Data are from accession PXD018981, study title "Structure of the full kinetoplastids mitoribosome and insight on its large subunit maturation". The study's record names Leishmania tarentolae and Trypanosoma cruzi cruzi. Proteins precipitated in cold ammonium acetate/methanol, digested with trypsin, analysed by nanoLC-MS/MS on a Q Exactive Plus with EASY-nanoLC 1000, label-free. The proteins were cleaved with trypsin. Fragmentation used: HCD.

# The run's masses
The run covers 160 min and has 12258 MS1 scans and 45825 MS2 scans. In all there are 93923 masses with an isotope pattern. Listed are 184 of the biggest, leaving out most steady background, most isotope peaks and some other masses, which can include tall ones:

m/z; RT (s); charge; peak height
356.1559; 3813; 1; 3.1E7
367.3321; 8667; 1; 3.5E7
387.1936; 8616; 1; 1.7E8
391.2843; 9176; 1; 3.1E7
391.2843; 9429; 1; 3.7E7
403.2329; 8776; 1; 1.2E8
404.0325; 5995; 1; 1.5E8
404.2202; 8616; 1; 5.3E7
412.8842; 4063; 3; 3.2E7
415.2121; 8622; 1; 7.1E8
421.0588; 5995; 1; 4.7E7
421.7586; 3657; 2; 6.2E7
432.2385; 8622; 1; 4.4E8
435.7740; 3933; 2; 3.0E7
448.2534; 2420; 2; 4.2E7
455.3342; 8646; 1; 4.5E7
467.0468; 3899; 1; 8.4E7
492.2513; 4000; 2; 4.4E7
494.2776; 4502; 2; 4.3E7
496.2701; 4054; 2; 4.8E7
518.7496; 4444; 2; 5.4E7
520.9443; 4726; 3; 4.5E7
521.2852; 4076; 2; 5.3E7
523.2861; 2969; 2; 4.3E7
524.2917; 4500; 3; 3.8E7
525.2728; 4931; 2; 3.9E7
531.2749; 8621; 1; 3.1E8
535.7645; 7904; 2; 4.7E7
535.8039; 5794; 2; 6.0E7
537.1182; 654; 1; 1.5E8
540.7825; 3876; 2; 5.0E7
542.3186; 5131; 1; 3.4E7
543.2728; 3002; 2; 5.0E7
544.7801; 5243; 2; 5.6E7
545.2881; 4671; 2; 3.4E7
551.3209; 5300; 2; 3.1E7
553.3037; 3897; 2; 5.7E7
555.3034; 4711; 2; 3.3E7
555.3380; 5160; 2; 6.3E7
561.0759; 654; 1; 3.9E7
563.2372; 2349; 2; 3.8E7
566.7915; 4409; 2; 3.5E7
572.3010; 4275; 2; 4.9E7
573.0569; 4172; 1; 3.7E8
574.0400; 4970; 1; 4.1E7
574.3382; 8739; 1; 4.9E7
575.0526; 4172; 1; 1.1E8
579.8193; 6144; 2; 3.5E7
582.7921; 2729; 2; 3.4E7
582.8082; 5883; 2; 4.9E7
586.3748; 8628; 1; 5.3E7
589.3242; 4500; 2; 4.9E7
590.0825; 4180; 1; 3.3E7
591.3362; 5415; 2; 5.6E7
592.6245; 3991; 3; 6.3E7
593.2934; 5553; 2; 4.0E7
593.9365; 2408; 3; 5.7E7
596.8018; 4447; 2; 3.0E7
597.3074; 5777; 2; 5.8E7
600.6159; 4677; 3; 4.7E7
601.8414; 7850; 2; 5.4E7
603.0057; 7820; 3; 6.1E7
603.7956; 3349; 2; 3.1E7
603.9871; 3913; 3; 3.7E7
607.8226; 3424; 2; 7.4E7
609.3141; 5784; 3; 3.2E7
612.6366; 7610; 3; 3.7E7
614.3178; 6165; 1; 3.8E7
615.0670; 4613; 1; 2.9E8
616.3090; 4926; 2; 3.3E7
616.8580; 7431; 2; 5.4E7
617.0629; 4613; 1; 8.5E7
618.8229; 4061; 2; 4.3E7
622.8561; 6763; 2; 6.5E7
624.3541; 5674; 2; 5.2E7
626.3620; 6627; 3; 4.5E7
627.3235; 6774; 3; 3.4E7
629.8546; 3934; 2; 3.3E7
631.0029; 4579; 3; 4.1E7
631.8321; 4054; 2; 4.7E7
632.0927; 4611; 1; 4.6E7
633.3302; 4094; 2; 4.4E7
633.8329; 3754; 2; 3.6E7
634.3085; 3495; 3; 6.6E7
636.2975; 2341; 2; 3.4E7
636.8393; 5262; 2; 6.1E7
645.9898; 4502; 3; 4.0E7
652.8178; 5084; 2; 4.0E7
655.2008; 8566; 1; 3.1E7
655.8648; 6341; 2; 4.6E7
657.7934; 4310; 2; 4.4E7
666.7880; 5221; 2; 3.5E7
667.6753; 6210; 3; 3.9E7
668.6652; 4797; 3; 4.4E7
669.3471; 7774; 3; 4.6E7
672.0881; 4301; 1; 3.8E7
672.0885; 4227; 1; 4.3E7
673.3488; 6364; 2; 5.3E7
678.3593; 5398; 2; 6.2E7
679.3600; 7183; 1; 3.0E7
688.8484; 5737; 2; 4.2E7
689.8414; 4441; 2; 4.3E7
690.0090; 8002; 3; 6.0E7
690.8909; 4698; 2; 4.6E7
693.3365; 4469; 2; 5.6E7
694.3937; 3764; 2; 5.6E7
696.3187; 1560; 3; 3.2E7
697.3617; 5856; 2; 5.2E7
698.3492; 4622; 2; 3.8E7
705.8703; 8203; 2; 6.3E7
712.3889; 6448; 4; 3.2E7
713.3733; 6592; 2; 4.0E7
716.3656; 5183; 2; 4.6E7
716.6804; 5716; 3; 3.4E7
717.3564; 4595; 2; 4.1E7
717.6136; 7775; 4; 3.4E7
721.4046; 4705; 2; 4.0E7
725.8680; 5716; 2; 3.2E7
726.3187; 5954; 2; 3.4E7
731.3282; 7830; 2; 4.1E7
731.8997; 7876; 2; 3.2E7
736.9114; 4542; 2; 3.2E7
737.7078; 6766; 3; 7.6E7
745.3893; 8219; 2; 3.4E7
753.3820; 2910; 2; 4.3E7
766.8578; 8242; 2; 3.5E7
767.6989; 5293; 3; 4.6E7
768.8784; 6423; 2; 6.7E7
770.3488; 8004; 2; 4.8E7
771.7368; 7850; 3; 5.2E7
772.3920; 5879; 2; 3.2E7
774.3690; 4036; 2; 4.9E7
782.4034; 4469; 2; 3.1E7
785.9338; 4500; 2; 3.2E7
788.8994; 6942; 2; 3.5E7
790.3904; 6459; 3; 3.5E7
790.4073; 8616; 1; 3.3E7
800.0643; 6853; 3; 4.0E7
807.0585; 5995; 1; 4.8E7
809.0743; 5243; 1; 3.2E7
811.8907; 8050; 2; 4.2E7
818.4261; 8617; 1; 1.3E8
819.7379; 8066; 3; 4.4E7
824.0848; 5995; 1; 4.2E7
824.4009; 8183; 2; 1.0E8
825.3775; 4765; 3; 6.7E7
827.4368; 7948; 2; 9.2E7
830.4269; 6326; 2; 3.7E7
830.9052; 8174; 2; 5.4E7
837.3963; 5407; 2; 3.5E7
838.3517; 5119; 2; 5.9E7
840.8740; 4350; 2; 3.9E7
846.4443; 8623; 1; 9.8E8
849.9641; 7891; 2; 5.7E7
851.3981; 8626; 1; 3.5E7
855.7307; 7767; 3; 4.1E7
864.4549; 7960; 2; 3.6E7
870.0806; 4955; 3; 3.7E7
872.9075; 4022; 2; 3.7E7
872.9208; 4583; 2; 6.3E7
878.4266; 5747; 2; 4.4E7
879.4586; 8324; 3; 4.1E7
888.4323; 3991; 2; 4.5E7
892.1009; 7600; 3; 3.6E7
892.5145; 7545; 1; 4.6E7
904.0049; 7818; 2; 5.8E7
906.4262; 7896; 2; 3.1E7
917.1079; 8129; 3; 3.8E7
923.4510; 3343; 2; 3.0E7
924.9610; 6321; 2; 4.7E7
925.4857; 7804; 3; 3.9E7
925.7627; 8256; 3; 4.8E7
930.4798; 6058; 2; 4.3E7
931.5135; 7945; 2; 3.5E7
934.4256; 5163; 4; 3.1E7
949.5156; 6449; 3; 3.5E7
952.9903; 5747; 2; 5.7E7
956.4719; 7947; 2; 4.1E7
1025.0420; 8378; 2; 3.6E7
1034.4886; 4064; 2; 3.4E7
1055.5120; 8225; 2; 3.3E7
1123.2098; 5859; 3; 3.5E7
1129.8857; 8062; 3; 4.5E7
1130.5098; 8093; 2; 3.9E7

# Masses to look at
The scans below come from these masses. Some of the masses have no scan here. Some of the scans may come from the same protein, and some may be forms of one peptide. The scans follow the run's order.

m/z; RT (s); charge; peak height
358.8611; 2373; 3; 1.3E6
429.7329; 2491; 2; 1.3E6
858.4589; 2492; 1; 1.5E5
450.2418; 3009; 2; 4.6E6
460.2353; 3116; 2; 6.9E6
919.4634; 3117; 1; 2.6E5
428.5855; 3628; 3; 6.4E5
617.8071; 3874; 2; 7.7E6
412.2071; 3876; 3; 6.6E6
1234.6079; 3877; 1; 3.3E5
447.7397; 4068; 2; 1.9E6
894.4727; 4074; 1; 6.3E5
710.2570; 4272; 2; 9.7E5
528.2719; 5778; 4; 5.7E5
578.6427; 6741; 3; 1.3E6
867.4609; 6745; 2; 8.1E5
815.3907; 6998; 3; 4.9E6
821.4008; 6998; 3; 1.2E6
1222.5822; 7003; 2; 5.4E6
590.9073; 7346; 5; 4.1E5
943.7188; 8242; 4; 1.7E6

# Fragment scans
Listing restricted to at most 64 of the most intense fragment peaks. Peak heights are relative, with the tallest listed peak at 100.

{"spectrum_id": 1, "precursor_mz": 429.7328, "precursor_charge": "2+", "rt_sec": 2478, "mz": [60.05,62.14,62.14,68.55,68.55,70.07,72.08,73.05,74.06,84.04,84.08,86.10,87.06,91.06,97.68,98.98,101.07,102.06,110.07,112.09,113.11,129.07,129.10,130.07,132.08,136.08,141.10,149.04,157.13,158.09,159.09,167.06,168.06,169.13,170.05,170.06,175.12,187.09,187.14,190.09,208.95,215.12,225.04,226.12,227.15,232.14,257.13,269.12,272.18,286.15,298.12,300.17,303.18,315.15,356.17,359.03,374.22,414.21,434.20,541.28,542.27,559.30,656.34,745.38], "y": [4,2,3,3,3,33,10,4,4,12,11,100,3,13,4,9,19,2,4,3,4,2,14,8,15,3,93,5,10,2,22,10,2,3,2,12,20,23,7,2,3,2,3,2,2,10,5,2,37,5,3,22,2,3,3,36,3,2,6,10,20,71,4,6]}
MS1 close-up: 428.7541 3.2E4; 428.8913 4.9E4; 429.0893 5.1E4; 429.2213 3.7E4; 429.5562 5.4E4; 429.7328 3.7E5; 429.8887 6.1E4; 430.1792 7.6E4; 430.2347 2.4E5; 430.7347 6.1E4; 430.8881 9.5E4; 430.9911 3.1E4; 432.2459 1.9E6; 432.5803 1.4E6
Peak labels: [(86.10, "imm(L/I)"), (559.30, "y5"), (272.18, "a2"), (300.17, "b2"), (159.09, "imm(W)"), (175.12, "y1"), (542.27, "y5-NH3"), (101.07, "imm(Q)"), (84.04, "imm(Q-NH3)"), (745.38, "y6"), (286.15, "y2-NH3"), (257.13, "internal QGA"), (112.09, "imm(R-NH3)"), (315.15, "internal WQ"), (374.22, "y3"), (414.21, "y4-NH3"), (158.09, "y1-NH3"), (303.18, "y2"), (129.07, "internal GA")]
First choice: LWQGAQR
ID confidence: almost certain, 99%
Source protein: DNA photolyase, putative (LtaPh_0903600, A0A640K9A1)

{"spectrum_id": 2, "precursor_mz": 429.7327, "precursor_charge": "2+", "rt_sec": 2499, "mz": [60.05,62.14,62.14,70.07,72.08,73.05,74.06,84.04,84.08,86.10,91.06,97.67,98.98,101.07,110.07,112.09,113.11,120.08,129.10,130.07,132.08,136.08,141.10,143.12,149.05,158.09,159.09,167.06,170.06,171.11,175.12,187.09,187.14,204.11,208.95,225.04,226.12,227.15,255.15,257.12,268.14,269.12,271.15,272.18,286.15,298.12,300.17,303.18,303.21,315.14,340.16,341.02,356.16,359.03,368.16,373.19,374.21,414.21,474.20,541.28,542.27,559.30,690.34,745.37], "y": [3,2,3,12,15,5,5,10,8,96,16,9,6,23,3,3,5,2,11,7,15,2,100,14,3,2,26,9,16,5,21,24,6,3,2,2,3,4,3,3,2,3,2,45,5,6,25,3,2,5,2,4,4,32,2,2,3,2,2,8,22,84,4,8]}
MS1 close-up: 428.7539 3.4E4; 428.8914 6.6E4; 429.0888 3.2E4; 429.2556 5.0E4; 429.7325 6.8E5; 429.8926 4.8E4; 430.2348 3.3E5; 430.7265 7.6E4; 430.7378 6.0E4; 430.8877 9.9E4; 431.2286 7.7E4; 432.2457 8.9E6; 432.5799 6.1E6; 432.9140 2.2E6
The same precursor as scan 1 and at about the same time. Shared peaks include that scan's b2, y1, y2, y3, y5 and y6.
Peak labels: [(86.10, "imm(L/I)"), (559.30, "y5"), (272.18, "a2"), (159.09, "imm(W)"), (300.17, "b2"), (101.07, "imm(Q)"), (542.27, "y5-NH3"), (175.12, "y1"), (84.04, "imm(Q-NH3)"), (745.37, "y6"), (315.14, "internal WQ"), (286.15, "y2-NH3"), (257.12, "internal QGA"), (374.21, "y3"), (112.09, "imm(R-NH3)"), (303.18, "y2"), (414.21, "y4-NH3"), (158.09, "y1-NH3"), (373.19, "y6(2+)")]
First choice: LWQGAQR
ID confidence: almost certain, 99%
Source protein: DNA photolyase, putative (LtaPh_0903600, A0A640K9A1)

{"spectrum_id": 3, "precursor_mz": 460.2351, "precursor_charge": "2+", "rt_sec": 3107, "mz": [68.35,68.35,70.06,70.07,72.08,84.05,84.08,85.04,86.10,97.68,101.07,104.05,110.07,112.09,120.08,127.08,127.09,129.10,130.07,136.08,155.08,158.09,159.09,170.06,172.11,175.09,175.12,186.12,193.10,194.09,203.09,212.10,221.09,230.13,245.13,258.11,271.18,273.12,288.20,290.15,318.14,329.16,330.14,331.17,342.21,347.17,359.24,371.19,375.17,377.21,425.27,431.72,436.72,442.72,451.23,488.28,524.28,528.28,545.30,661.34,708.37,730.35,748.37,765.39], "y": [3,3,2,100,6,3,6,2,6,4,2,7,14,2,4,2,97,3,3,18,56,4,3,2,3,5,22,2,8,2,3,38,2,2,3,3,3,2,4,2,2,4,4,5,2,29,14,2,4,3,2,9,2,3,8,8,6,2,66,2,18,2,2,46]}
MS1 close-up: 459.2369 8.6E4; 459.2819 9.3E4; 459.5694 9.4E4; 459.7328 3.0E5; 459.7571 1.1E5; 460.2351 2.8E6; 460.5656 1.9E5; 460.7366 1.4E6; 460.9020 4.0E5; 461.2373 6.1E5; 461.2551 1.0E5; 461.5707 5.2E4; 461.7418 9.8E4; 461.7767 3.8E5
Peak labels: [(70.07, "imm(P)"), (127.09, "a2"), (545.30, "y5"), (155.08, "b2"), (765.39, "y7"), (212.10, "b3"), (347.17, "a4"), (175.12, "y1"), (708.37, "y6"), (136.08, "imm(Y)"), (359.24, "y3"), (431.72, "y8(2+)"), (193.10, "internal GY-CO"), (451.23, "precursor-H2O(2+)"), (488.28, "y4"), (86.10, "imm(L/I)"), (288.20, "y2"), (375.17, "b4"), (158.09, "y1-NH3"), (258.11, "internal GEA"), (271.18, "y2-NH3"), (84.05, "imm(E-H2O)"), (112.09, "imm(R-NH3)"), (342.21, "y3-NH3"), (528.28, "y5-NH3"), (194.09, "b3-H2O"), (221.09, "internal GY"), (748.37, "y7-NH3"), (318.14, "internal PGY"), (371.19, "internal GEAL")]
First choice: GPGYGEALR
ID confidence: almost certain, 99%
Source protein: DNA photolyase, putative (LtaPh_0903600, A0A640K9A1)

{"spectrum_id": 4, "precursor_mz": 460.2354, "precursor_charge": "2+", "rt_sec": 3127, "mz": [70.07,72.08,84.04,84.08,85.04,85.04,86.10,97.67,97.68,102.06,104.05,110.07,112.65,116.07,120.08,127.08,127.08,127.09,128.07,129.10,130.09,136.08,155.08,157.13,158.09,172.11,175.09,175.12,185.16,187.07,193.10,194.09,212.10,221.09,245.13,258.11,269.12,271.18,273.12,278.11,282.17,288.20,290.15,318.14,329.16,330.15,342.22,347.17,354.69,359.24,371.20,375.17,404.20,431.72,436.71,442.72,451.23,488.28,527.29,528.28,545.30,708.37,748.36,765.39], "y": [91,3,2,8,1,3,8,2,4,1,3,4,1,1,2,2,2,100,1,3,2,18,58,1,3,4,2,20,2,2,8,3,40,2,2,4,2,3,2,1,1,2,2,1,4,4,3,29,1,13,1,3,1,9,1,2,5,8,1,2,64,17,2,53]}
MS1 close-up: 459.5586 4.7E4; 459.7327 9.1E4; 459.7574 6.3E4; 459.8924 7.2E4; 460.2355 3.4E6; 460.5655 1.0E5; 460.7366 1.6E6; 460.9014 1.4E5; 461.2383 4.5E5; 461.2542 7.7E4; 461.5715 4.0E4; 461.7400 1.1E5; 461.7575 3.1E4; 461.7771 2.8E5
Same precursor as scan 3 and at about the same time. The peaks in common include scan 3's y1, y2, y3, y4, y5, y6, y7 and y8(2+).
Peak labels: [(127.09, "a2"), (70.07, "imm(P)"), (545.30, "y5"), (155.08, "b2"), (765.39, "y7"), (212.10, "b3"), (347.17, "a4"), (175.12, "y1"), (136.08, "imm(Y)"), (708.37, "y6"), (359.24, "y3"), (431.72, "y8(2+)"), (86.10, "imm(L/I)"), (488.28, "y4"), (193.10, "internal GY-CO"), (451.23, "precursor-H2O(2+)"), (258.11, "internal GEA"), (375.17, "b4"), (158.09, "y1-NH3"), (342.22, "y3-NH3"), (194.09, "b3-H2O"), (271.18, "y2-NH3"), (528.28, "y5-NH3"), (288.20, "y2"), (221.09, "internal GY"), (187.07, "internal GE"), (84.04, "imm(E-H2O)"), (748.36, "y7-NH3"), (278.11, "internal GYG"), (102.06, "imm(E)"), (527.29, "y5-H2O"), (354.69, "y6(2+)")]
First choice: GPGYGEALR
ID confidence: almost certain, 99%
Source protein: DNA photolyase, putative (LtaPh_0903600, A0A640K9A1)

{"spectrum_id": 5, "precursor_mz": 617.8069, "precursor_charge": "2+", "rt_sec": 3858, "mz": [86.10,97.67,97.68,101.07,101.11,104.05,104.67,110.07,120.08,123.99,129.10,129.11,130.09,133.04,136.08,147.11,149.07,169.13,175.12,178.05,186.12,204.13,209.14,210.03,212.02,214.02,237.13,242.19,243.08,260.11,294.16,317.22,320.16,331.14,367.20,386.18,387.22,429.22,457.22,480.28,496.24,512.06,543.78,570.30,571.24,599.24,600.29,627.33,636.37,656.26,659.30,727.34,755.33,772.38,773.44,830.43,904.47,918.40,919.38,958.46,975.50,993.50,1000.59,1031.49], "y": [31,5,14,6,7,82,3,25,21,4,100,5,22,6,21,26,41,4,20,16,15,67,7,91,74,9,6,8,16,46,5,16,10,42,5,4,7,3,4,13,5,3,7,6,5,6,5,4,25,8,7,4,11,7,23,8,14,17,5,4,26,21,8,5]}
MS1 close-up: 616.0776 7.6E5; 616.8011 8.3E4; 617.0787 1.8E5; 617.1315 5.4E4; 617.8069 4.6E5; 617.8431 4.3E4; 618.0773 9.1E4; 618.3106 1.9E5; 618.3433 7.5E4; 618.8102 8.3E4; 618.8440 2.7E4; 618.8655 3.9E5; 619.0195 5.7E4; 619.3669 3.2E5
Peak labels: [(129.10, "y1-H2O"), (104.05, "imm(M)"), (204.13, "y2"), (260.11, "b2"), (331.14, "b3"), (86.10, "imm(L/I)"), (975.50, "y9"), (147.11, "y1"), (110.07, "imm(H)"), (636.37, "y6"), (773.44, "y7"), (130.09, "y1-NH3"), (136.08, "imm(Y)"), (918.40, "b8"), (317.22, "y3"), (243.08, "b2-NH3"), (186.12, "y2-H2O"), (904.47, "y8"), (480.28, "y4"), (755.33, "b7"), (320.16, "internal GVY"), (656.26, "b6"), (543.78, "y10-NH3(2+)"), (101.11, "imm(K)"), (387.22, "y7(2+)"), (101.07, "imm(Q)"), (599.24, "b5"), (294.16, "internal HGV"), (1031.49, "b9"), (457.22, "internal HGVY"), (727.34, "a7")]
First choice: MQAMHGVYLGK
ID confidence: almost certain, 99%
Source protein: DNA photolyase, putative (LtaPh_0903600, A0A640K9A1)

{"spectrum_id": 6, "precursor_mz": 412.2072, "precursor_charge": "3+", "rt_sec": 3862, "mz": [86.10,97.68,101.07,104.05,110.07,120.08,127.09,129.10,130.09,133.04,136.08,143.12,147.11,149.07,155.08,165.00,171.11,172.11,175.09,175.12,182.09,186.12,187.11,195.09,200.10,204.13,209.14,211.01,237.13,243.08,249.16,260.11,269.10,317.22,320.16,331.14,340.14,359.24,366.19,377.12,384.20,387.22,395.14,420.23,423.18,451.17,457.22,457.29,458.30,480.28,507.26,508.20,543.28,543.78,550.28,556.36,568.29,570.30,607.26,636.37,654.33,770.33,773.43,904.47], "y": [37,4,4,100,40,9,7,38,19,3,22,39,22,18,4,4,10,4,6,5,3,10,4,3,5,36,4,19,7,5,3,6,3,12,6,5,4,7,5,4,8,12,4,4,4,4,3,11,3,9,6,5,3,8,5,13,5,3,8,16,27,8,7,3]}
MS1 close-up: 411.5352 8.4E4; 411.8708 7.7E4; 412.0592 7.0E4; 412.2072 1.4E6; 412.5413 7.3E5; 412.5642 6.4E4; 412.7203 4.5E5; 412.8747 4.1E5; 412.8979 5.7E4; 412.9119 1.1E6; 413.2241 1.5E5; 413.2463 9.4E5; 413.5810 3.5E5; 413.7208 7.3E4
The same neutral mass as scan 5, in a different charge state and at about the same time. Recurring here: that scan's y1, y2, y3, y4, y6, y7, y7(2+) and y8.
Peak labels: [(104.05, "imm(M)"), (110.07, "imm(H)"), (143.12, "internal LG-CO"), (129.10, "y1-H2O"), (86.10, "imm(L/I)"), (204.13, "y2"), (136.08, "imm(Y)"), (147.11, "y1"), (130.09, "y1-NH3"), (636.37, "y6"), (387.22, "y7(2+)"), (317.22, "y3"), (186.12, "y2-H2O"), (171.11, "internal LG"), (480.28, "y4"), (543.78, "y10-NH3(2+)"), (773.43, "y7"), (320.16, "internal GVY"), (260.11, "b2"), (331.14, "b3"), (200.10, "internal QA"), (243.08, "b2-NH3"), (101.07, "imm(Q)"), (340.14, "internal AMH"), (172.11, "internal QA-CO"), (187.11, "y2-NH3"), (457.22, "internal HGVY"), (269.10, "internal MH"), (195.09, "internal HG"), (904.47, "y8")]
First choice: MQAMHGVYLGK
ID confidence: almost certain, 99%
Source protein: DNA photolyase, putative (LtaPh_0903600, A0A640K9A1)
Looks chimeric with: HVFPSIVGRPK/3 at m/z 412.91, with b2 237.13, b3 384.20, y4 457.29, y5 556.36, b5 568.29

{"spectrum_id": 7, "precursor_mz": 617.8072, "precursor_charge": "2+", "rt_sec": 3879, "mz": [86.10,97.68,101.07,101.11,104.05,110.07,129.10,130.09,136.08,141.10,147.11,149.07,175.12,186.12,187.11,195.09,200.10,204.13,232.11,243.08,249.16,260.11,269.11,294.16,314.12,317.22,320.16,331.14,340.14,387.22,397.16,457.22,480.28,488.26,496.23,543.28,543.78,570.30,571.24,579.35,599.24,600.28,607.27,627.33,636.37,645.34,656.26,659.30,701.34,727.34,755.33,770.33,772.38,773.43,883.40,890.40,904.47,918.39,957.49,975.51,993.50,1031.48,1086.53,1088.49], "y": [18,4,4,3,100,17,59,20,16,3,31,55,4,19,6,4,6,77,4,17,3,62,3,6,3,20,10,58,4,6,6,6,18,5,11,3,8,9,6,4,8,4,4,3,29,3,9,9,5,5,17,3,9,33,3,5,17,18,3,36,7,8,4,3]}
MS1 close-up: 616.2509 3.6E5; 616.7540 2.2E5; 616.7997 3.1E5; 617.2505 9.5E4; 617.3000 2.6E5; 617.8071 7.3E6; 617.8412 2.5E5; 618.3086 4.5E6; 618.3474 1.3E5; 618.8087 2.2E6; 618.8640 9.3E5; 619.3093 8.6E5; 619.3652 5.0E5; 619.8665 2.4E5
Same neutral mass as scan 6, in a different charge state and at about the same time. The peaks in common include that scan's y1, y2, y3, y4, y6, y7, y7(2+) and y8.
Peak labels: [(104.05, "imm(M)"), (204.13, "y2"), (260.11, "b2"), (129.10, "y1-H2O"), (331.14, "b3"), (975.51, "y9"), (773.43, "y7"), (147.11, "y1"), (636.37, "y6"), (130.09, "y1-NH3"), (317.22, "y3"), (186.12, "y2-H2O"), (918.39, "b8"), (86.10, "imm(L/I)"), (480.28, "y4"), (110.07, "imm(H)"), (755.33, "b7"), (904.47, "y8"), (243.08, "b2-NH3"), (136.08, "imm(Y)"), (320.16, "internal GVY"), (656.26, "b6"), (543.78, "y10-NH3(2+)"), (599.24, "b5"), (1031.48, "b9"), (457.22, "internal HGVY"), (387.22, "y7(2+)"), (187.11, "y2-NH3"), (294.16, "internal HGV"), (200.10, "internal QA"), (397.16, "internal AMHG"), (727.34, "a7"), (890.40, "a8"), (488.26, "y9(2+)"), (195.09, "internal HG"), (232.11, "a2"), (101.07, "imm(Q)"), (579.35, "y5"), (340.14, "internal AMH"), (1088.49, "b10"), (269.11, "internal MH"), (101.11, "imm(K)"), (314.12, "b3-NH3")]
First choice: MQAMHGVYLGK
ID confidence: almost certain, 99%
Source protein: DNA photolyase, putative (LtaPh_0903600, A0A640K9A1)

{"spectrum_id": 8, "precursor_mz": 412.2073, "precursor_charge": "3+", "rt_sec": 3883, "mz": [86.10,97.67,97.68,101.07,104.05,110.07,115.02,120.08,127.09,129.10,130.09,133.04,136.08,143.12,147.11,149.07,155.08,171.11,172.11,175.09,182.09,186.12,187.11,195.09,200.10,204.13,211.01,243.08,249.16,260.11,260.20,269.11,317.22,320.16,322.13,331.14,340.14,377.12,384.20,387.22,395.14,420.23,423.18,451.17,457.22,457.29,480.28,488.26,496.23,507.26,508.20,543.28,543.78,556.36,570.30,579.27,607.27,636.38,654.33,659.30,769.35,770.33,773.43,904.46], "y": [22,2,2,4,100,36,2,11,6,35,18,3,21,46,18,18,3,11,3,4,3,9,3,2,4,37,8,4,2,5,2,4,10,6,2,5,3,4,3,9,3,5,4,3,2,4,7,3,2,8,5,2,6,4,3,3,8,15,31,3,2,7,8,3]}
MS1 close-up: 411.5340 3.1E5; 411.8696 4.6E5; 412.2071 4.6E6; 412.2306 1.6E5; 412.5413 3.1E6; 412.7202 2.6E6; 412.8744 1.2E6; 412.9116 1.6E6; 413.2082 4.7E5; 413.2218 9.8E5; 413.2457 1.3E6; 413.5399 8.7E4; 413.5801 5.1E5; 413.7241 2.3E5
The same neutral mass as scan 7, at another charge and at about the same time. Recurring here: that scan's y2, y3, y4, y6, y7, y7(2+), y8 and y9(2+).
Peak labels: [(104.05, "imm(M)"), (143.12, "internal LG-CO"), (204.13, "y2"), (110.07, "imm(H)"), (129.10, "y1-H2O"), (86.10, "imm(L/I)"), (136.08, "imm(Y)"), (130.09, "y1-NH3"), (147.11, "y1"), (636.38, "y6"), (171.11, "internal LG"), (317.22, "y3"), (186.12, "y2-H2O"), (387.22, "y7(2+)"), (773.43, "y7"), (480.28, "y4"), (320.16, "internal GVY"), (543.78, "y10-NH3(2+)"), (331.14, "b3"), (260.11, "b2"), (243.08, "b2-NH3"), (200.10, "internal QA"), (269.11, "internal MH"), (101.07, "imm(Q)"), (340.14, "internal AMH"), (187.11, "y2-NH3"), (172.11, "internal QA-CO"), (904.46, "y8"), (488.26, "y9(2+)"), (457.22, "internal HGVY"), (195.09, "internal HG")]
First choice: MQAMHGVYLGK
ID confidence: almost certain, 99%
Source protein: DNA photolyase, putative (LtaPh_0903600, A0A640K9A1)

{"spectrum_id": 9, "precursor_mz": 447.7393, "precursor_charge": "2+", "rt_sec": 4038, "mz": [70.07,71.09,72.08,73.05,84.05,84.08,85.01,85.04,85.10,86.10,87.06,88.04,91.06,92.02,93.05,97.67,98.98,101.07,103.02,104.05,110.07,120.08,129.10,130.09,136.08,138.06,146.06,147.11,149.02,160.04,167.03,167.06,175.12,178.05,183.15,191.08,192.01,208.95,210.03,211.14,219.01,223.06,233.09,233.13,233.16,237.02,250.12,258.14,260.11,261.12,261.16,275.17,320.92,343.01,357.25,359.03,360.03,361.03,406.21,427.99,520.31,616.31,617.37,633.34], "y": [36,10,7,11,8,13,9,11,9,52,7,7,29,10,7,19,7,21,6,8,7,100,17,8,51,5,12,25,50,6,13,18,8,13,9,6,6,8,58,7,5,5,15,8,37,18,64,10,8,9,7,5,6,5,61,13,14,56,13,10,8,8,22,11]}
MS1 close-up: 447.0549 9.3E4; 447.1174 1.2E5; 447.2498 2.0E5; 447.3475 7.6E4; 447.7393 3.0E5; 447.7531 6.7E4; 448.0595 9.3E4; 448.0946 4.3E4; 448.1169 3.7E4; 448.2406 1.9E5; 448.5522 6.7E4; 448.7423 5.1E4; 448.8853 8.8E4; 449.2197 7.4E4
Peak labels: [(250.12, "a2"), (357.25, "y3"), (86.10, "imm(L/I)"), (136.08, "imm(Y)"), (70.07, "imm(P)"), (147.11, "y1"), (617.37, "y5"), (129.10, "y1-H2O"), (84.08, "imm(K-NH3)"), (130.09, "y1-NH3"), (520.31, "y4"), (260.11, "b2-H2O"), (87.06, "a1")]
First choice: NYPYPLK
ID confidence: highly likely, 95%
Source protein: DNA photolyase, putative (LtaPh_0903600, A0A640K9A1)

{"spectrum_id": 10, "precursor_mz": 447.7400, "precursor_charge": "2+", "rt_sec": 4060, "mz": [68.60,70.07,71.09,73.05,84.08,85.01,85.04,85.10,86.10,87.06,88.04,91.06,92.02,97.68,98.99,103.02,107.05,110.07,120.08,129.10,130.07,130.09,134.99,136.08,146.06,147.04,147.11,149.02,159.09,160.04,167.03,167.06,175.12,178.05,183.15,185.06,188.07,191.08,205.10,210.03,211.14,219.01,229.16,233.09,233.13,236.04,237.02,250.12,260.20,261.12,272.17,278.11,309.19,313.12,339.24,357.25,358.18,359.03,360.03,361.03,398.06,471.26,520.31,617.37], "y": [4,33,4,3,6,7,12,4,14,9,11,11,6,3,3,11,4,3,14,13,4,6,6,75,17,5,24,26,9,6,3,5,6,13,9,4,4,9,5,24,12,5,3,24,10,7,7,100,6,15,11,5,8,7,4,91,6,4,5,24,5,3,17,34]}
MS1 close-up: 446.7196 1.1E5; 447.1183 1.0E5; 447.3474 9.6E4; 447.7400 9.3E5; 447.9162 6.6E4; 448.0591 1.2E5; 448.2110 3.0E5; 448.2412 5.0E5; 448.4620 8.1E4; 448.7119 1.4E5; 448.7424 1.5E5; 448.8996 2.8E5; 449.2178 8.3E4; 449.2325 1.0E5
The same precursor as scan 9 and at about the same time. The peaks in common include scan 9's y1, y3, y4 and y5.
Peak labels: [(250.12, "a2"), (357.25, "y3"), (136.08, "imm(Y)"), (617.37, "y5"), (70.07, "imm(P)"), (147.11, "y1"), (520.31, "y4"), (261.12, "internal YP"), (86.10, "imm(L/I)"), (129.10, "y1-H2O"), (211.14, "internal PL"), (233.13, "internal YP-CO"), (183.15, "internal PL-CO"), (87.06, "a1"), (309.19, "y5(2+)"), (260.20, "y2"), (130.09, "y1-NH3"), (84.08, "imm(K-NH3)"), (358.18, "internal PYP"), (278.11, "b2"), (339.24, "y3-H2O"), (471.26, "internal PYPL")]
First choice: NYPYPLK
ID confidence: almost certain, 99%
Source protein: DNA photolyase, putative (LtaPh_0903600, A0A640K9A1)

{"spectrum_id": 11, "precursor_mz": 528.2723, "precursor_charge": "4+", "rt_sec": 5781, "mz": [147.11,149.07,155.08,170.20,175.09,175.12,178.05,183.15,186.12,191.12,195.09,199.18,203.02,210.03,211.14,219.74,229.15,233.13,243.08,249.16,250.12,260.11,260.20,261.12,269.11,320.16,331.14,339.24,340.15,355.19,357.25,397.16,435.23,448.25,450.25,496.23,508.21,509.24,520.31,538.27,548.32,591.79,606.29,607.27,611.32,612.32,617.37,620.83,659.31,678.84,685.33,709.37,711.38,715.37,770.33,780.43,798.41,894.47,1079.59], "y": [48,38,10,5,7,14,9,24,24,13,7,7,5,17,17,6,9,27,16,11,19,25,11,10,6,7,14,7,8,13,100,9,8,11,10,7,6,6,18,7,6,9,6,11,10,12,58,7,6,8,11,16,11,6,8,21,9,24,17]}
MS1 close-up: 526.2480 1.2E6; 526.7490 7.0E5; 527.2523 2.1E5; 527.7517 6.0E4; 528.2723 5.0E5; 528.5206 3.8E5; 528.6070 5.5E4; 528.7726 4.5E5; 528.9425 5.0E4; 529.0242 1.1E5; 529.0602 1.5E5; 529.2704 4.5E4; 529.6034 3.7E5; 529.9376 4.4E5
Compared with scan 8, the neutral mass is about 875.46 Da heavier. Recurring here: scan 8's b2, b3 and y1. Moved by the same mass: scan 8's y2 to 1079.59 (y9 here).
Peak labels: [(357.25, "y3"), (617.37, "y5"), (147.11, "y1"), (233.13, "internal YP-CO"), (260.11, "b2"), (183.15, "internal PL-CO"), (894.47, "y7"), (186.12, "internal GK"), (780.43, "y6"), (520.31, "y4"), (211.14, "internal PL"), (1079.59, "y9"), (243.08, "b2-NH3"), (331.14, "b3"), (260.20, "y2"), (261.12, "internal YP"), (397.16, "internal AMHG"), (340.15, "internal AMH"), (339.24, "y3-H2O"), (320.16, "internal GVY"), (195.09, "internal HG")]
First choice: MQAMHGVYLGKNYPYPLK
ID confidence: almost certain, 99%
Source protein: DNA photolyase, putative (LtaPh_0903600, A0A640K9A1)

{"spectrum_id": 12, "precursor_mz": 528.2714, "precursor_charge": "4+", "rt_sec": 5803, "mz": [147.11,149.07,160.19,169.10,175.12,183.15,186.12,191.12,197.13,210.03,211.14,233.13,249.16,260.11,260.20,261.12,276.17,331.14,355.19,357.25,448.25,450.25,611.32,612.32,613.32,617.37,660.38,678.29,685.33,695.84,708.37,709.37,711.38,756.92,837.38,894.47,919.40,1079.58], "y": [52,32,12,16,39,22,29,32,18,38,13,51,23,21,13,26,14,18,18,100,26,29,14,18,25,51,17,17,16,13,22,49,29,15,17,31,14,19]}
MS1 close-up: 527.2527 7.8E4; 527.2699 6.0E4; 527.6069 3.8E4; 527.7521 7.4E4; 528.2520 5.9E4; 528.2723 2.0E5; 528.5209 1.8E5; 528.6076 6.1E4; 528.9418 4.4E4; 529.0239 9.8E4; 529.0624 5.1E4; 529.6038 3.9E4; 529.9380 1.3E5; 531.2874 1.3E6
The same precursor as scan 11 and at about the same time. The peaks in common include that scan's b2, b3, y1, y2, y3, y5, y7 and y9.
Peak labels: [(357.25, "y3"), (147.11, "y1"), (617.37, "y5"), (894.47, "y7"), (260.11, "b2"), (1079.58, "y9"), (331.14, "b3"), (260.20, "y2")]
First choice: MQAMHGVYLGKNYPYPLK
ID confidence: highly likely, 90%
Source protein: DNA photolyase, putative (LtaPh_0903600, A0A640K9A1)

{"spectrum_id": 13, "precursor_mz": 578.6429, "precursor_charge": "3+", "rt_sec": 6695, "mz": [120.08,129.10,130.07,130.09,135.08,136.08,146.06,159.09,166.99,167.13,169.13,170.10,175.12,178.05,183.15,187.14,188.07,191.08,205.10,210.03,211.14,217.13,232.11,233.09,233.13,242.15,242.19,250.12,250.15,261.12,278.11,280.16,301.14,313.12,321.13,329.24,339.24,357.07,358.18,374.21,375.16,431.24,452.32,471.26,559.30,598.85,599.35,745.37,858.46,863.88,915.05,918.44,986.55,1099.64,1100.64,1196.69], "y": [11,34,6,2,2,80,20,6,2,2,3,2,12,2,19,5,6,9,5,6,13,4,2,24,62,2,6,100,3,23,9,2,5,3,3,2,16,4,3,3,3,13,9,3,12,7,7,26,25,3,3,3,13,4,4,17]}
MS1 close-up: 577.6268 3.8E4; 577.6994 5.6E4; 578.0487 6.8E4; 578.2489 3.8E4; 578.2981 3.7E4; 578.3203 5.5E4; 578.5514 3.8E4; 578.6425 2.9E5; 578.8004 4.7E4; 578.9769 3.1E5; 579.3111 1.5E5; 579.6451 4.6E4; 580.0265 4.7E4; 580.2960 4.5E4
Relative to scan 10, this peptide measures about 839.44 Da heavier. Recurring here: that scan's b2. Shifted by that mass: scan 10's y1 to 986.55 (y8 here), y2 to 1099.64 (y9 here), y3 to 1196.69 (y10 here).
Peak labels: [(250.12, "a2"), (136.08, "imm(Y)"), (233.13, "internal YP-CO"), (745.37, "y6"), (858.46, "y7"), (261.12, "internal YP"), (183.15, "internal PL-CO"), (1196.69, "y10"), (339.24, "internal PLK"), (431.24, "y4"), (986.55, "y8"), (211.14, "internal PL"), (175.12, "y1"), (559.30, "y5"), (278.11, "b2"), (452.32, "internal PLKL"), (599.35, "y10(2+) iso1"), (598.85, "y10(2+)"), (242.19, "internal LK"), (159.09, "imm(W)"), (1100.64, "y9 iso1"), (1099.64, "y9"), (375.16, "b3"), (471.26, "internal PYPL"), (358.18, "internal PYP"), (374.21, "y3")]
First choice: NYPYPLKLWQGAQR
ID confidence: almost certain, 99%
Source protein: DNA photolyase, putative (LtaPh_0903600, A0A640K9A1)

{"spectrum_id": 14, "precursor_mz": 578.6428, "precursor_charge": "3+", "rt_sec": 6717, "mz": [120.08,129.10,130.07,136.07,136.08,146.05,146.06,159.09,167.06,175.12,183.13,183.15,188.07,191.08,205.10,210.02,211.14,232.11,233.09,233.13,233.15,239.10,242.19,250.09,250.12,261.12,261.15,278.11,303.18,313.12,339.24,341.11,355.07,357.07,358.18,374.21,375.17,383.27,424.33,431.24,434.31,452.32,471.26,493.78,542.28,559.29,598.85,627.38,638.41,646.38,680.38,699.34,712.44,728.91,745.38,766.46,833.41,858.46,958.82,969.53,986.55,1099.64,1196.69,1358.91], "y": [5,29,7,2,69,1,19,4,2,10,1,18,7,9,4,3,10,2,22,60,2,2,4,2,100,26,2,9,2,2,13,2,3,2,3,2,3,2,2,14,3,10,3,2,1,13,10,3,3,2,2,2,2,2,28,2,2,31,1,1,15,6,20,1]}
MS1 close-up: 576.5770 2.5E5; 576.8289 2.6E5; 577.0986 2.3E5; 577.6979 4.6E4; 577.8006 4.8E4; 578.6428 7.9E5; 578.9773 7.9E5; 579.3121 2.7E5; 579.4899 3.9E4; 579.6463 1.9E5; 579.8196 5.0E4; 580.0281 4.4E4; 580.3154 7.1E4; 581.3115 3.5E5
The same precursor as scan 13 and at about the same time. The peaks in common include scan 13's y4, y5, y6, y7, y8, y9, y10 and y10(2+).
Peak labels: [(250.12, "a2"), (136.08, "imm(Y)"), (233.13, "internal YP-CO"), (858.46, "y7"), (745.38, "y6"), (261.12, "internal YP"), (1196.69, "y10"), (183.15, "internal PL-CO"), (986.55, "y8"), (431.24, "y4"), (339.24, "internal PLK"), (559.29, "y5"), (211.14, "internal PL"), (598.85, "y10(2+)"), (452.32, "internal PLKL"), (175.12, "y1"), (278.11, "b2"), (1099.64, "y9"), (159.09, "imm(W)"), (242.19, "internal LK"), (358.18, "internal PYP"), (471.26, "internal PYPL"), (638.41, "internal PLKLW"), (375.17, "b3"), (374.21, "y3"), (712.44, "internal PYPLKL"), (728.91, "y12(2+)"), (493.78, "y8(2+)"), (766.46, "internal PLKLWQ"), (303.18, "y2"), (680.38, "y11(2+)"), (969.53, "y8-NH3")]
First choice: NYPYPLKLWQGAQR
ID confidence: almost certain, 99%
Source protein: DNA photolyase, putative (LtaPh_0903600, A0A640K9A1)

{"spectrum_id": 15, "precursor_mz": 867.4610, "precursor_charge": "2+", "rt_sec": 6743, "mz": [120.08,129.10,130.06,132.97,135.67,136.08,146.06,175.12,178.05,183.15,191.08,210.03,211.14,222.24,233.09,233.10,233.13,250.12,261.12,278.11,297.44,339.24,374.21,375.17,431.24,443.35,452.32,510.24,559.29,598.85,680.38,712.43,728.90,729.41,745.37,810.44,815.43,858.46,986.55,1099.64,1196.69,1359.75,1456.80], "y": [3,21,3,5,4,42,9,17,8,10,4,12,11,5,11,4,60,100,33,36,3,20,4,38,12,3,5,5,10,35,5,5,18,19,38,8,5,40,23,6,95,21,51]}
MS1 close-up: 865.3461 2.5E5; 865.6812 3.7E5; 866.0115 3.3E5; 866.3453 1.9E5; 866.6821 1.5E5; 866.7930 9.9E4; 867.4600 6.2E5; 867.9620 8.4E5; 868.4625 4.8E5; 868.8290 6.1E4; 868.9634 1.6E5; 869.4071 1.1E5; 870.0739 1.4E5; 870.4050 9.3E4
The same neutral mass as scan 13, at another charge. Shared peaks include that scan's y4, y5, y6, y7, y8, y9, y10 and y10(2+).
Peak labels: [(250.12, "a2"), (1196.69, "y10"), (233.13, "internal YP-CO"), (1456.80, "y12"), (136.08, "imm(Y)"), (858.46, "y7"), (745.37, "y6"), (375.17, "b3"), (278.11, "b2"), (598.85, "y10(2+)"), (261.12, "internal YP"), (986.55, "y8"), (1359.75, "y11"), (339.24, "internal PLK"), (728.90, "y12(2+)"), (175.12, "y1"), (431.24, "y4"), (211.14, "internal PL"), (559.29, "y5"), (183.15, "internal PL-CO"), (810.44, "y13(2+)"), (1099.64, "y9"), (452.32, "internal PLKL"), (680.38, "y11(2+)"), (374.21, "y3")]
First choice: NYPYPLKLWQGAQR
ID confidence: almost certain, 99%
Source protein: DNA photolyase, putative (LtaPh_0903600, A0A640K9A1)

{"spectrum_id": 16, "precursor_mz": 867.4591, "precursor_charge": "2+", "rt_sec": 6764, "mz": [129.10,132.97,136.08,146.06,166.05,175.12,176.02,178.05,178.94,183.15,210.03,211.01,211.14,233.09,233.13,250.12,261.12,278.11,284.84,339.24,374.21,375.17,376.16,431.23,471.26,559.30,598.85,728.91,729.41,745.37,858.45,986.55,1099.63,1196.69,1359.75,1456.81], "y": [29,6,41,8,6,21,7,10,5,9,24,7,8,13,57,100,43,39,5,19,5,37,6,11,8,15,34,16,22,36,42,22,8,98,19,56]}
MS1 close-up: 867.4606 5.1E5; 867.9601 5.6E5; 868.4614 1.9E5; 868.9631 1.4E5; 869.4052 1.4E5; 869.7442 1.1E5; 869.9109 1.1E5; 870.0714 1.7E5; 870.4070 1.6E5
Same neutral mass as scan 14, in a different charge state. Recurring here: that scan's y5, y6, y7, y8, y9, y10, y10(2+) and y12(2+).
Peak labels: [(250.12, "a2"), (1196.69, "y10"), (233.13, "internal YP-CO"), (1456.81, "y12"), (261.12, "internal YP"), (858.45, "y7"), (136.08, "imm(Y)"), (278.11, "b2"), (375.17, "b3"), (745.37, "y6"), (598.85, "y10(2+)"), (729.41, "y12(2+) iso1"), (986.55, "y8"), (175.12, "y1"), (339.24, "internal PLK"), (1359.75, "y11"), (728.91, "y12(2+)"), (559.30, "y5"), (431.23, "y4"), (183.15, "internal PL-CO"), (1099.63, "y9"), (211.14, "internal PL"), (471.26, "internal PYPL"), (374.21, "y3")]
First choice: NYPYPLKLWQGAQR
ID confidence: almost certain, 99%
Source protein: DNA photolyase, putative (LtaPh_0903600, A0A640K9A1)

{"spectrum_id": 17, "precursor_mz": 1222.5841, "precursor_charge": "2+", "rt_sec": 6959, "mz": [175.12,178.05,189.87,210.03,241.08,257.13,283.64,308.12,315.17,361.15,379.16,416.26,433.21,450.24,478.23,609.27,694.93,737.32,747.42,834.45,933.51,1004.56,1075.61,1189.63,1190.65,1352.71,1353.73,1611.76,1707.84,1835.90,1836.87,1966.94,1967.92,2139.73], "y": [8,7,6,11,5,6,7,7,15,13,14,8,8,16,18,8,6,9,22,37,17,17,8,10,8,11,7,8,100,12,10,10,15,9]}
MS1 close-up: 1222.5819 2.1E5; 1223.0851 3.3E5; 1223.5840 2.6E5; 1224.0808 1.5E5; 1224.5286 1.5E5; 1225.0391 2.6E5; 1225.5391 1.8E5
Peak labels: [(1707.84, "y15"), (834.45, "y7"), (747.42, "y6"), (478.23, "b5"), (1004.56, "y9"), (933.51, "y8"), (450.24, "a5"), (315.17, "internal GSAV"), (1967.92, "y17 iso1"), (379.16, "b4"), (361.15, "b4-H2O"), (1835.90, "y16"), (1352.71, "y12"), (1966.94, "y17"), (1189.63, "y11"), (737.32, "b7"), (609.27, "b6"), (416.26, "y3"), (1075.61, "y10"), (175.12, "y1"), (308.12, "b3")]
First choice: YGSAVMQPEEYNAAVSPAYLQR
ID confidence: almost certain, 99%
Source protein: DNA photolyase, putative (LtaPh_0903600, A0A640K9A1)

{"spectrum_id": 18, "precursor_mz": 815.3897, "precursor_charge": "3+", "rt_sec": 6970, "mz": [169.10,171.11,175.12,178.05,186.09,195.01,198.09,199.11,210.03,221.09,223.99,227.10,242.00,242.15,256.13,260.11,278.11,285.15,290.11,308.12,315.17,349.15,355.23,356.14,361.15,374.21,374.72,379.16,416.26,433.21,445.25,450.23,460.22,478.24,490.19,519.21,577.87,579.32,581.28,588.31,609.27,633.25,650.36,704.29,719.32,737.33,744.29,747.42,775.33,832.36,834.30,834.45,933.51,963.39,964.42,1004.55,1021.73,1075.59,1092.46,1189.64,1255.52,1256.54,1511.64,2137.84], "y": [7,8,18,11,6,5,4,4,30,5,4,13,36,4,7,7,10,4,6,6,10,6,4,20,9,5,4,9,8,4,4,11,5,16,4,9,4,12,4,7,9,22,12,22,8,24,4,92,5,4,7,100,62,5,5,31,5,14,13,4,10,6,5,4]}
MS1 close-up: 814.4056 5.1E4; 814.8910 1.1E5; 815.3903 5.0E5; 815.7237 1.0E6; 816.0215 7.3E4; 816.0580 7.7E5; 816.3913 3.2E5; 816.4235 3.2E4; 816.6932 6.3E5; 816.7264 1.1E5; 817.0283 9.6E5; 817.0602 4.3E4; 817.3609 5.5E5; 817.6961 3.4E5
Same neutral mass as scan 17, in a different charge state and at about the same time. Shared peaks include that scan's y1, y3, y6, y7, y8, y9, y10 and y11.
Peak labels: [(834.45, "y7"), (747.42, "y6"), (933.51, "y8"), (1004.55, "y9"), (737.33, "b7"), (704.29, "internal PEEYNA"), (633.25, "internal PEEYN"), (356.14, "internal PEE"), (175.12, "y1"), (478.24, "b5"), (1075.59, "y10"), (227.10, "internal PE"), (1092.46, "b10"), (650.36, "y5"), (579.32, "y4"), (450.23, "a5"), (1255.52, "b11"), (278.11, "internal YN"), (315.17, "internal GSAV"), (361.15, "b4-H2O"), (519.21, "internal PEEY"), (379.16, "b4"), (609.27, "b6"), (416.26, "y3"), (719.32, "b7-H2O"), (171.11, "internal AV"), (169.10, "internal PA"), (256.13, "internal SPA"), (260.11, "internal MQ"), (186.09, "internal NA"), (308.12, "b3"), (349.15, "internal YNA"), (290.11, "b3-H2O"), (1511.64, "b14"), (221.09, "b2"), (460.22, "b5-H2O"), (374.21, "y6(2+)"), (1189.64, "y11"), (199.11, "internal PE-CO"), (242.15, "internal LQ"), (445.25, "internal PAYL"), (581.28, "a6")]
First choice: YGSAVMQPEEYNAAVSPAYLQR
ID confidence: almost certain, 99%
Source protein: DNA photolyase, putative (LtaPh_0903600, A0A640K9A1)

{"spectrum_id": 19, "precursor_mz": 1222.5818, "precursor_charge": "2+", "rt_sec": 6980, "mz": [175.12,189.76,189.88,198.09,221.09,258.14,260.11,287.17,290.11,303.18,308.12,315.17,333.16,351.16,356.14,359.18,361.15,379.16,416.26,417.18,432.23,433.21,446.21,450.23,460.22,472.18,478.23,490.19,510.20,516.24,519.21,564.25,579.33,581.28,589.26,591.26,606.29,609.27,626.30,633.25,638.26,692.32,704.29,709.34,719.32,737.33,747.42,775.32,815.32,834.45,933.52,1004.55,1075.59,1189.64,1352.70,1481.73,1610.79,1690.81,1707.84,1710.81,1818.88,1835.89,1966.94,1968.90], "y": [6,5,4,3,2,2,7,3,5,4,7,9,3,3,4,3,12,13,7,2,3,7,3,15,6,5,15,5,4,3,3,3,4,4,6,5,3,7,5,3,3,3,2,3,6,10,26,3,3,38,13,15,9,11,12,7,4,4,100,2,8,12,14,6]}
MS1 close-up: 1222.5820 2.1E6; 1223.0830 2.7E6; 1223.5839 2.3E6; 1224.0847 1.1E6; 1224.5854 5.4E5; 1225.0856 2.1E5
The same neutral mass as scan 18, in a different charge state and at about the same time. Shared peaks include that scan's y3, y4, y6, y7, y8, y9, y10 and y11.
Peak labels: [(1707.84, "y15"), (834.45, "y7"), (747.42, "y6"), (450.23, "a5"), (478.23, "b5"), (1004.55, "y9"), (1966.94, "y17"), (379.16, "b4"), (933.52, "y8"), (1352.70, "y12"), (361.15, "b4-H2O"), (1835.89, "y16"), (1189.64, "y11"), (737.33, "b7"), (315.17, "internal GSAV"), (1075.59, "y10"), (1818.88, "y16-NH3"), (260.11, "internal MQ"), (609.27, "b6"), (416.26, "y3"), (308.12, "b3"), (1481.73, "y13"), (460.22, "b5-H2O"), (175.12, "y1"), (719.32, "b7-H2O"), (290.11, "b3-H2O"), (591.26, "b6-H2O"), (1610.79, "y14"), (581.28, "a6"), (1690.81, "y15-NH3"), (579.33, "y4"), (356.14, "internal PEE"), (303.18, "y2"), (359.18, "internal VMQ"), (351.16, "a4"), (633.25, "internal PEEYN"), (519.21, "internal PEEY"), (704.29, "internal PEEYNA"), (258.14, "internal SAV"), (221.09, "b2")]
First choice: YGSAVMQPEEYNAAVSPAYLQR
ID confidence: almost certain, 99%
Source protein: DNA photolyase, putative (LtaPh_0903600, A0A640K9A1)

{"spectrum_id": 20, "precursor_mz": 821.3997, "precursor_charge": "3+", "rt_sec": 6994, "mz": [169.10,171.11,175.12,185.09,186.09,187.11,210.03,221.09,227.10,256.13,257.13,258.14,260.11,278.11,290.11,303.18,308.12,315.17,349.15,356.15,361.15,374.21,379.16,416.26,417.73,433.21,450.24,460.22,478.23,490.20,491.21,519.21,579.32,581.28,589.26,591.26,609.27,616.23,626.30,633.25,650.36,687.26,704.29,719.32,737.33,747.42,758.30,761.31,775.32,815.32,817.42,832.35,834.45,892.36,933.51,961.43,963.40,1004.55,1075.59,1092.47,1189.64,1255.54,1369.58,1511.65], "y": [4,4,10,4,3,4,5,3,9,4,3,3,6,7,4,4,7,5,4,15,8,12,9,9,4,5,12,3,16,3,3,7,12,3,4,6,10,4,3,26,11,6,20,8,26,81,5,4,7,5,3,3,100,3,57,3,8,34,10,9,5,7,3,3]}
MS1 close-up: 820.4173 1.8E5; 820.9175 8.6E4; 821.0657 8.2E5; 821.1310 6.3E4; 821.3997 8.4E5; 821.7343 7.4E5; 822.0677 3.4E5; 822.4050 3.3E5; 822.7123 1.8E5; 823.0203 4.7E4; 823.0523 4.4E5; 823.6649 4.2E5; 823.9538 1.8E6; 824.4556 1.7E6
Peak labels: [(834.45, "y7"), (747.42, "y6"), (933.51, "y8"), (1004.55, "y9"), (737.33, "b7"), (478.23, "b5"), (579.32, "y4"), (374.21, "y6(2+)"), (450.24, "a5"), (650.36, "y5"), (1075.59, "y10"), (609.27, "b6"), (175.12, "y1"), (416.26, "y3"), (379.16, "b4"), (361.15, "b4-H2O"), (719.32, "b7-H2O"), (278.11, "internal YN"), (308.12, "b3"), (591.26, "b6-H2O"), (260.11, "internal MQ"), (1189.64, "y11"), (315.17, "internal GSAV"), (185.09, "internal SP"), (290.11, "b3-H2O"), (349.15, "internal YNA"), (169.10, "internal PA"), (303.18, "y2"), (187.11, "internal VS"), (171.11, "internal AV"), (256.13, "internal SPA"), (417.73, "y7(2+)"), (460.22, "b5-H2O"), (258.14, "internal SAV"), (257.13, "internal NAA"), (817.42, "y7-NH3"), (221.09, "b2"), (186.09, "internal NA"), (581.28, "a6")]
First choice: YGSAVMQP[Oxidation]EEYNAAVSPAYLQR with an M+2 precursor
ID confidence: highly likely, 85%
Source protein: DNA photolyase, putative (LtaPh_0903600, A0A640K9A1)

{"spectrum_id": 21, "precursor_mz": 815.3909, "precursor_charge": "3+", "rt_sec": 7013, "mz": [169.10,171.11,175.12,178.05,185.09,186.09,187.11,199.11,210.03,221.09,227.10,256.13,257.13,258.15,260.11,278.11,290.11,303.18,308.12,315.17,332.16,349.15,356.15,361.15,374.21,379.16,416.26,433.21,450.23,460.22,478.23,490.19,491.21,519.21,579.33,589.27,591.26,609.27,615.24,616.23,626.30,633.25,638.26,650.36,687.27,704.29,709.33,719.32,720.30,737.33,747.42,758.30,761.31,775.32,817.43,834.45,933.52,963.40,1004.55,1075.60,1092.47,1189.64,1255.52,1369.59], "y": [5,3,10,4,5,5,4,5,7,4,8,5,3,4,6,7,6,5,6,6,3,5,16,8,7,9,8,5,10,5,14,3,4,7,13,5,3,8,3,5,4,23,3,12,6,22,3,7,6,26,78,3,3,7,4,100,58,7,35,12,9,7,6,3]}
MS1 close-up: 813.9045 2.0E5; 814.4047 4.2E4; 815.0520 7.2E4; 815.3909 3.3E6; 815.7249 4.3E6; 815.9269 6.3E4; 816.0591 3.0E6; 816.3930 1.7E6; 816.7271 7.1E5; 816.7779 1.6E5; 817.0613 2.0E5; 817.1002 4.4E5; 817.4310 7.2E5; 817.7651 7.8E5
The same neutral mass as scan 19, in a different charge state. Shared peaks include scan 19's y3, y4, y6, y7, y8, y9, y10 and y11.
Peak labels: [(834.45, "y7"), (747.42, "y6"), (933.52, "y8"), (1004.55, "y9"), (737.33, "b7"), (633.25, "internal PEEYN"), (704.29, "internal PEEYNA"), (356.15, "internal PEE"), (478.23, "b5"), (579.33, "y4"), (650.36, "y5"), (1075.60, "y10"), (450.23, "a5"), (175.12, "y1"), (1092.47, "b10"), (379.16, "b4"), (227.10, "internal PE"), (609.27, "b6"), (416.26, "y3"), (361.15, "b4-H2O"), (519.21, "internal PEEY"), (278.11, "internal YN"), (374.21, "y6(2+)"), (1189.64, "y11"), (719.32, "b7-H2O"), (1255.52, "b11"), (720.30, "b7-NH3"), (260.11, "internal MQ"), (290.11, "b3-H2O"), (308.12, "b3"), (315.17, "internal GSAV"), (185.09, "internal SP"), (256.13, "internal SPA"), (186.09, "internal NA"), (199.11, "internal PE-CO"), (303.18, "y2"), (169.10, "internal PA"), (460.22, "b5-H2O"), (349.15, "internal YNA"), (221.09, "b2"), (258.15, "internal SAV"), (817.43, "y7-NH3"), (187.11, "internal VS"), (332.16, "internal PAY"), (1369.59, "b12"), (591.26, "b6-H2O"), (709.33, "a7"), (171.11, "internal AV"), (257.13, "internal NAA")]
First choice: YGSAVMQPEEYNAAVSPAYLQR
ID confidence: almost certain, 99%
Source protein: DNA photolyase, putative (LtaPh_0903600, A0A640K9A1)

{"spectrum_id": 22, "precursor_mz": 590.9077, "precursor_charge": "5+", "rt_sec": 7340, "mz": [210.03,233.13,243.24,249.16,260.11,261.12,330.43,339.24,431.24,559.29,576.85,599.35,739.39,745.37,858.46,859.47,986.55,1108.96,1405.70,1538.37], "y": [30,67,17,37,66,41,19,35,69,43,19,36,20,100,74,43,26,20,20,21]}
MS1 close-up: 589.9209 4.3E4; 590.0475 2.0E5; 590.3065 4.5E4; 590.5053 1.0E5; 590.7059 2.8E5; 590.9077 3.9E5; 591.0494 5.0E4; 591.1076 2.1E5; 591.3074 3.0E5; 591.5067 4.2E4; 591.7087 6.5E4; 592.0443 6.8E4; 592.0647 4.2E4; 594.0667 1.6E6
Peak labels: [(745.37, "y6"), (858.46, "y7"), (431.24, "y4"), (233.13, "internal YP-CO"), (260.11, "b2"), (559.29, "y5"), (261.12, "internal YP"), (599.35, "internal PYPLK"), (339.24, "internal PLK"), (986.55, "y8")]
First choice: MQAMHGVYLGKNYPYPLKLWQGAQR with an M+1 precursor
ID confidence: highly likely, 90%
Source protein: DNA photolyase, putative (LtaPh_0903600, A0A640K9A1)

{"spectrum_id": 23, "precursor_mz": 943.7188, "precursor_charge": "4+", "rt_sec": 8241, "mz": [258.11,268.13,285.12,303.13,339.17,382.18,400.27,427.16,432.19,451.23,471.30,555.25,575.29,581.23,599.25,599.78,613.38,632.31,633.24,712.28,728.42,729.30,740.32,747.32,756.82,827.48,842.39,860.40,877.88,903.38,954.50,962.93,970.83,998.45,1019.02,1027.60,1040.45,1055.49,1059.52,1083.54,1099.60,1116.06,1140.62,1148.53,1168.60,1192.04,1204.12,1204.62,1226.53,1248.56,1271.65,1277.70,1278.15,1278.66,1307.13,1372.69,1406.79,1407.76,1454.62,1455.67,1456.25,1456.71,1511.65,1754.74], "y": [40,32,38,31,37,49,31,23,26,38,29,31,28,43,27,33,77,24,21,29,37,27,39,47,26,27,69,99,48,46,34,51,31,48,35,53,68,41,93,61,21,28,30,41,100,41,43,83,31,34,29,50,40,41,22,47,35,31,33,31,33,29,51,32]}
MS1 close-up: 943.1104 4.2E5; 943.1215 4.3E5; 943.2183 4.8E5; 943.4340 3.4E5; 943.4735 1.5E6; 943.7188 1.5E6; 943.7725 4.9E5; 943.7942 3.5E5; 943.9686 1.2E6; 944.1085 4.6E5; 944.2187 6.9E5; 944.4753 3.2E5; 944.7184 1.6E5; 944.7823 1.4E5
Peak labels: [(1168.60, "y22(2+)"), (860.40, "b7"), (1204.62, "y23(2+) iso1"), (613.38, "y6"), (842.39, "b7-H2O"), (1083.54, "y20(2+)"), (1027.60, "y10"), (747.32, "b6"), (1204.12, "y23(2+)"), (258.11, "b2"), (728.42, "y7"), (1019.02, "y19(2+)"), (1406.79, "y13"), (954.50, "y18(2+)"), (400.27, "y3"), (970.83, "y28(3+)"), (471.30, "y4"), (575.29, "internal PTSAFA"), (729.30, "b6-H2O"), (827.48, "y8"), (599.25, "b5-NH3"), (427.16, "b3-NH3")]
First choice: QEWATMLPTSAFAGLEESDEAVEHLSLVDAAAPRK with an M+2 precursor
ID confidence: highly likely, 90%
Source protein: DNA photolyase, putative (LtaPh_0903600, A0A640K9A1)

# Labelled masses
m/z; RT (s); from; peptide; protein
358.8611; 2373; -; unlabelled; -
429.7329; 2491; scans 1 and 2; LWQGAQR; DNA photolyase, putative (A0A640K9A1)
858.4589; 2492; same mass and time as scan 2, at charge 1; LWQGAQR; DNA photolyase, putative (A0A640K9A1)
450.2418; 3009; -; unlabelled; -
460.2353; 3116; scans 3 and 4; GPGYGEALR; DNA photolyase, putative (A0A640K9A1)
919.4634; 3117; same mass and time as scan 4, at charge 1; GPGYGEALR; DNA photolyase, putative (A0A640K9A1)
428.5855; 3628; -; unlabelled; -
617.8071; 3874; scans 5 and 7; MQAMHGVYLGK; DNA photolyase, putative (A0A640K9A1)
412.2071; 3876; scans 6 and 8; MQAMHGVYLGK; DNA photolyase, putative (A0A640K9A1)
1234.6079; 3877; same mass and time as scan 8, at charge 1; MQAMHGVYLGK; DNA photolyase, putative (A0A640K9A1)
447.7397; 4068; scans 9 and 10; NYPYPLK; DNA photolyase, putative (A0A640K9A1)
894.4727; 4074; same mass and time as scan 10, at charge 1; NYPYPLK; DNA photolyase, putative (A0A640K9A1)
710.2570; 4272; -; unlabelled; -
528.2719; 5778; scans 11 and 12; MQAMHGVYLGKNYPYPLK; DNA photolyase, putative (A0A640K9A1)
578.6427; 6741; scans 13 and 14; NYPYPLKLWQGAQR; DNA photolyase, putative (A0A640K9A1)
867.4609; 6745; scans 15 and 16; NYPYPLKLWQGAQR; DNA photolyase, putative (A0A640K9A1)
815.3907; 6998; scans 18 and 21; YGSAVMQPEEYNAAVSPAYLQR; DNA photolyase, putative (A0A640K9A1)
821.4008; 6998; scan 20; YGSAVMQP[Oxidation]EEYNAAVSPAYLQR with an M+2 precursor; DNA photolyase, putative (A0A640K9A1)
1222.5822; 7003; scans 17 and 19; YGSAVMQPEEYNAAVSPAYLQR; DNA photolyase, putative (A0A640K9A1)
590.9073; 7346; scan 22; MQAMHGVYLGKNYPYPLKLWQGAQR with an M+1 precursor; DNA photolyase, putative (A0A640K9A1)
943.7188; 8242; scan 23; QEWATMLPTSAFAGLEESDEAVEHLSLVDAAAPRK with an M+2 precursor; DNA photolyase, putative (A0A640K9A1)

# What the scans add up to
- Scans 1, 2, 3, 4, 5, 6, 7, 8, 9, 10, 11, 12, 13, 14, 15, 16, 17, 18, 19, 20, 21, 22 and 23: 9 peptides of DNA photolyase, putative (LtaPh_0903600, A0A640K9A1). These scans cover residues 952-976 and 994-1059 of its 1078 residues.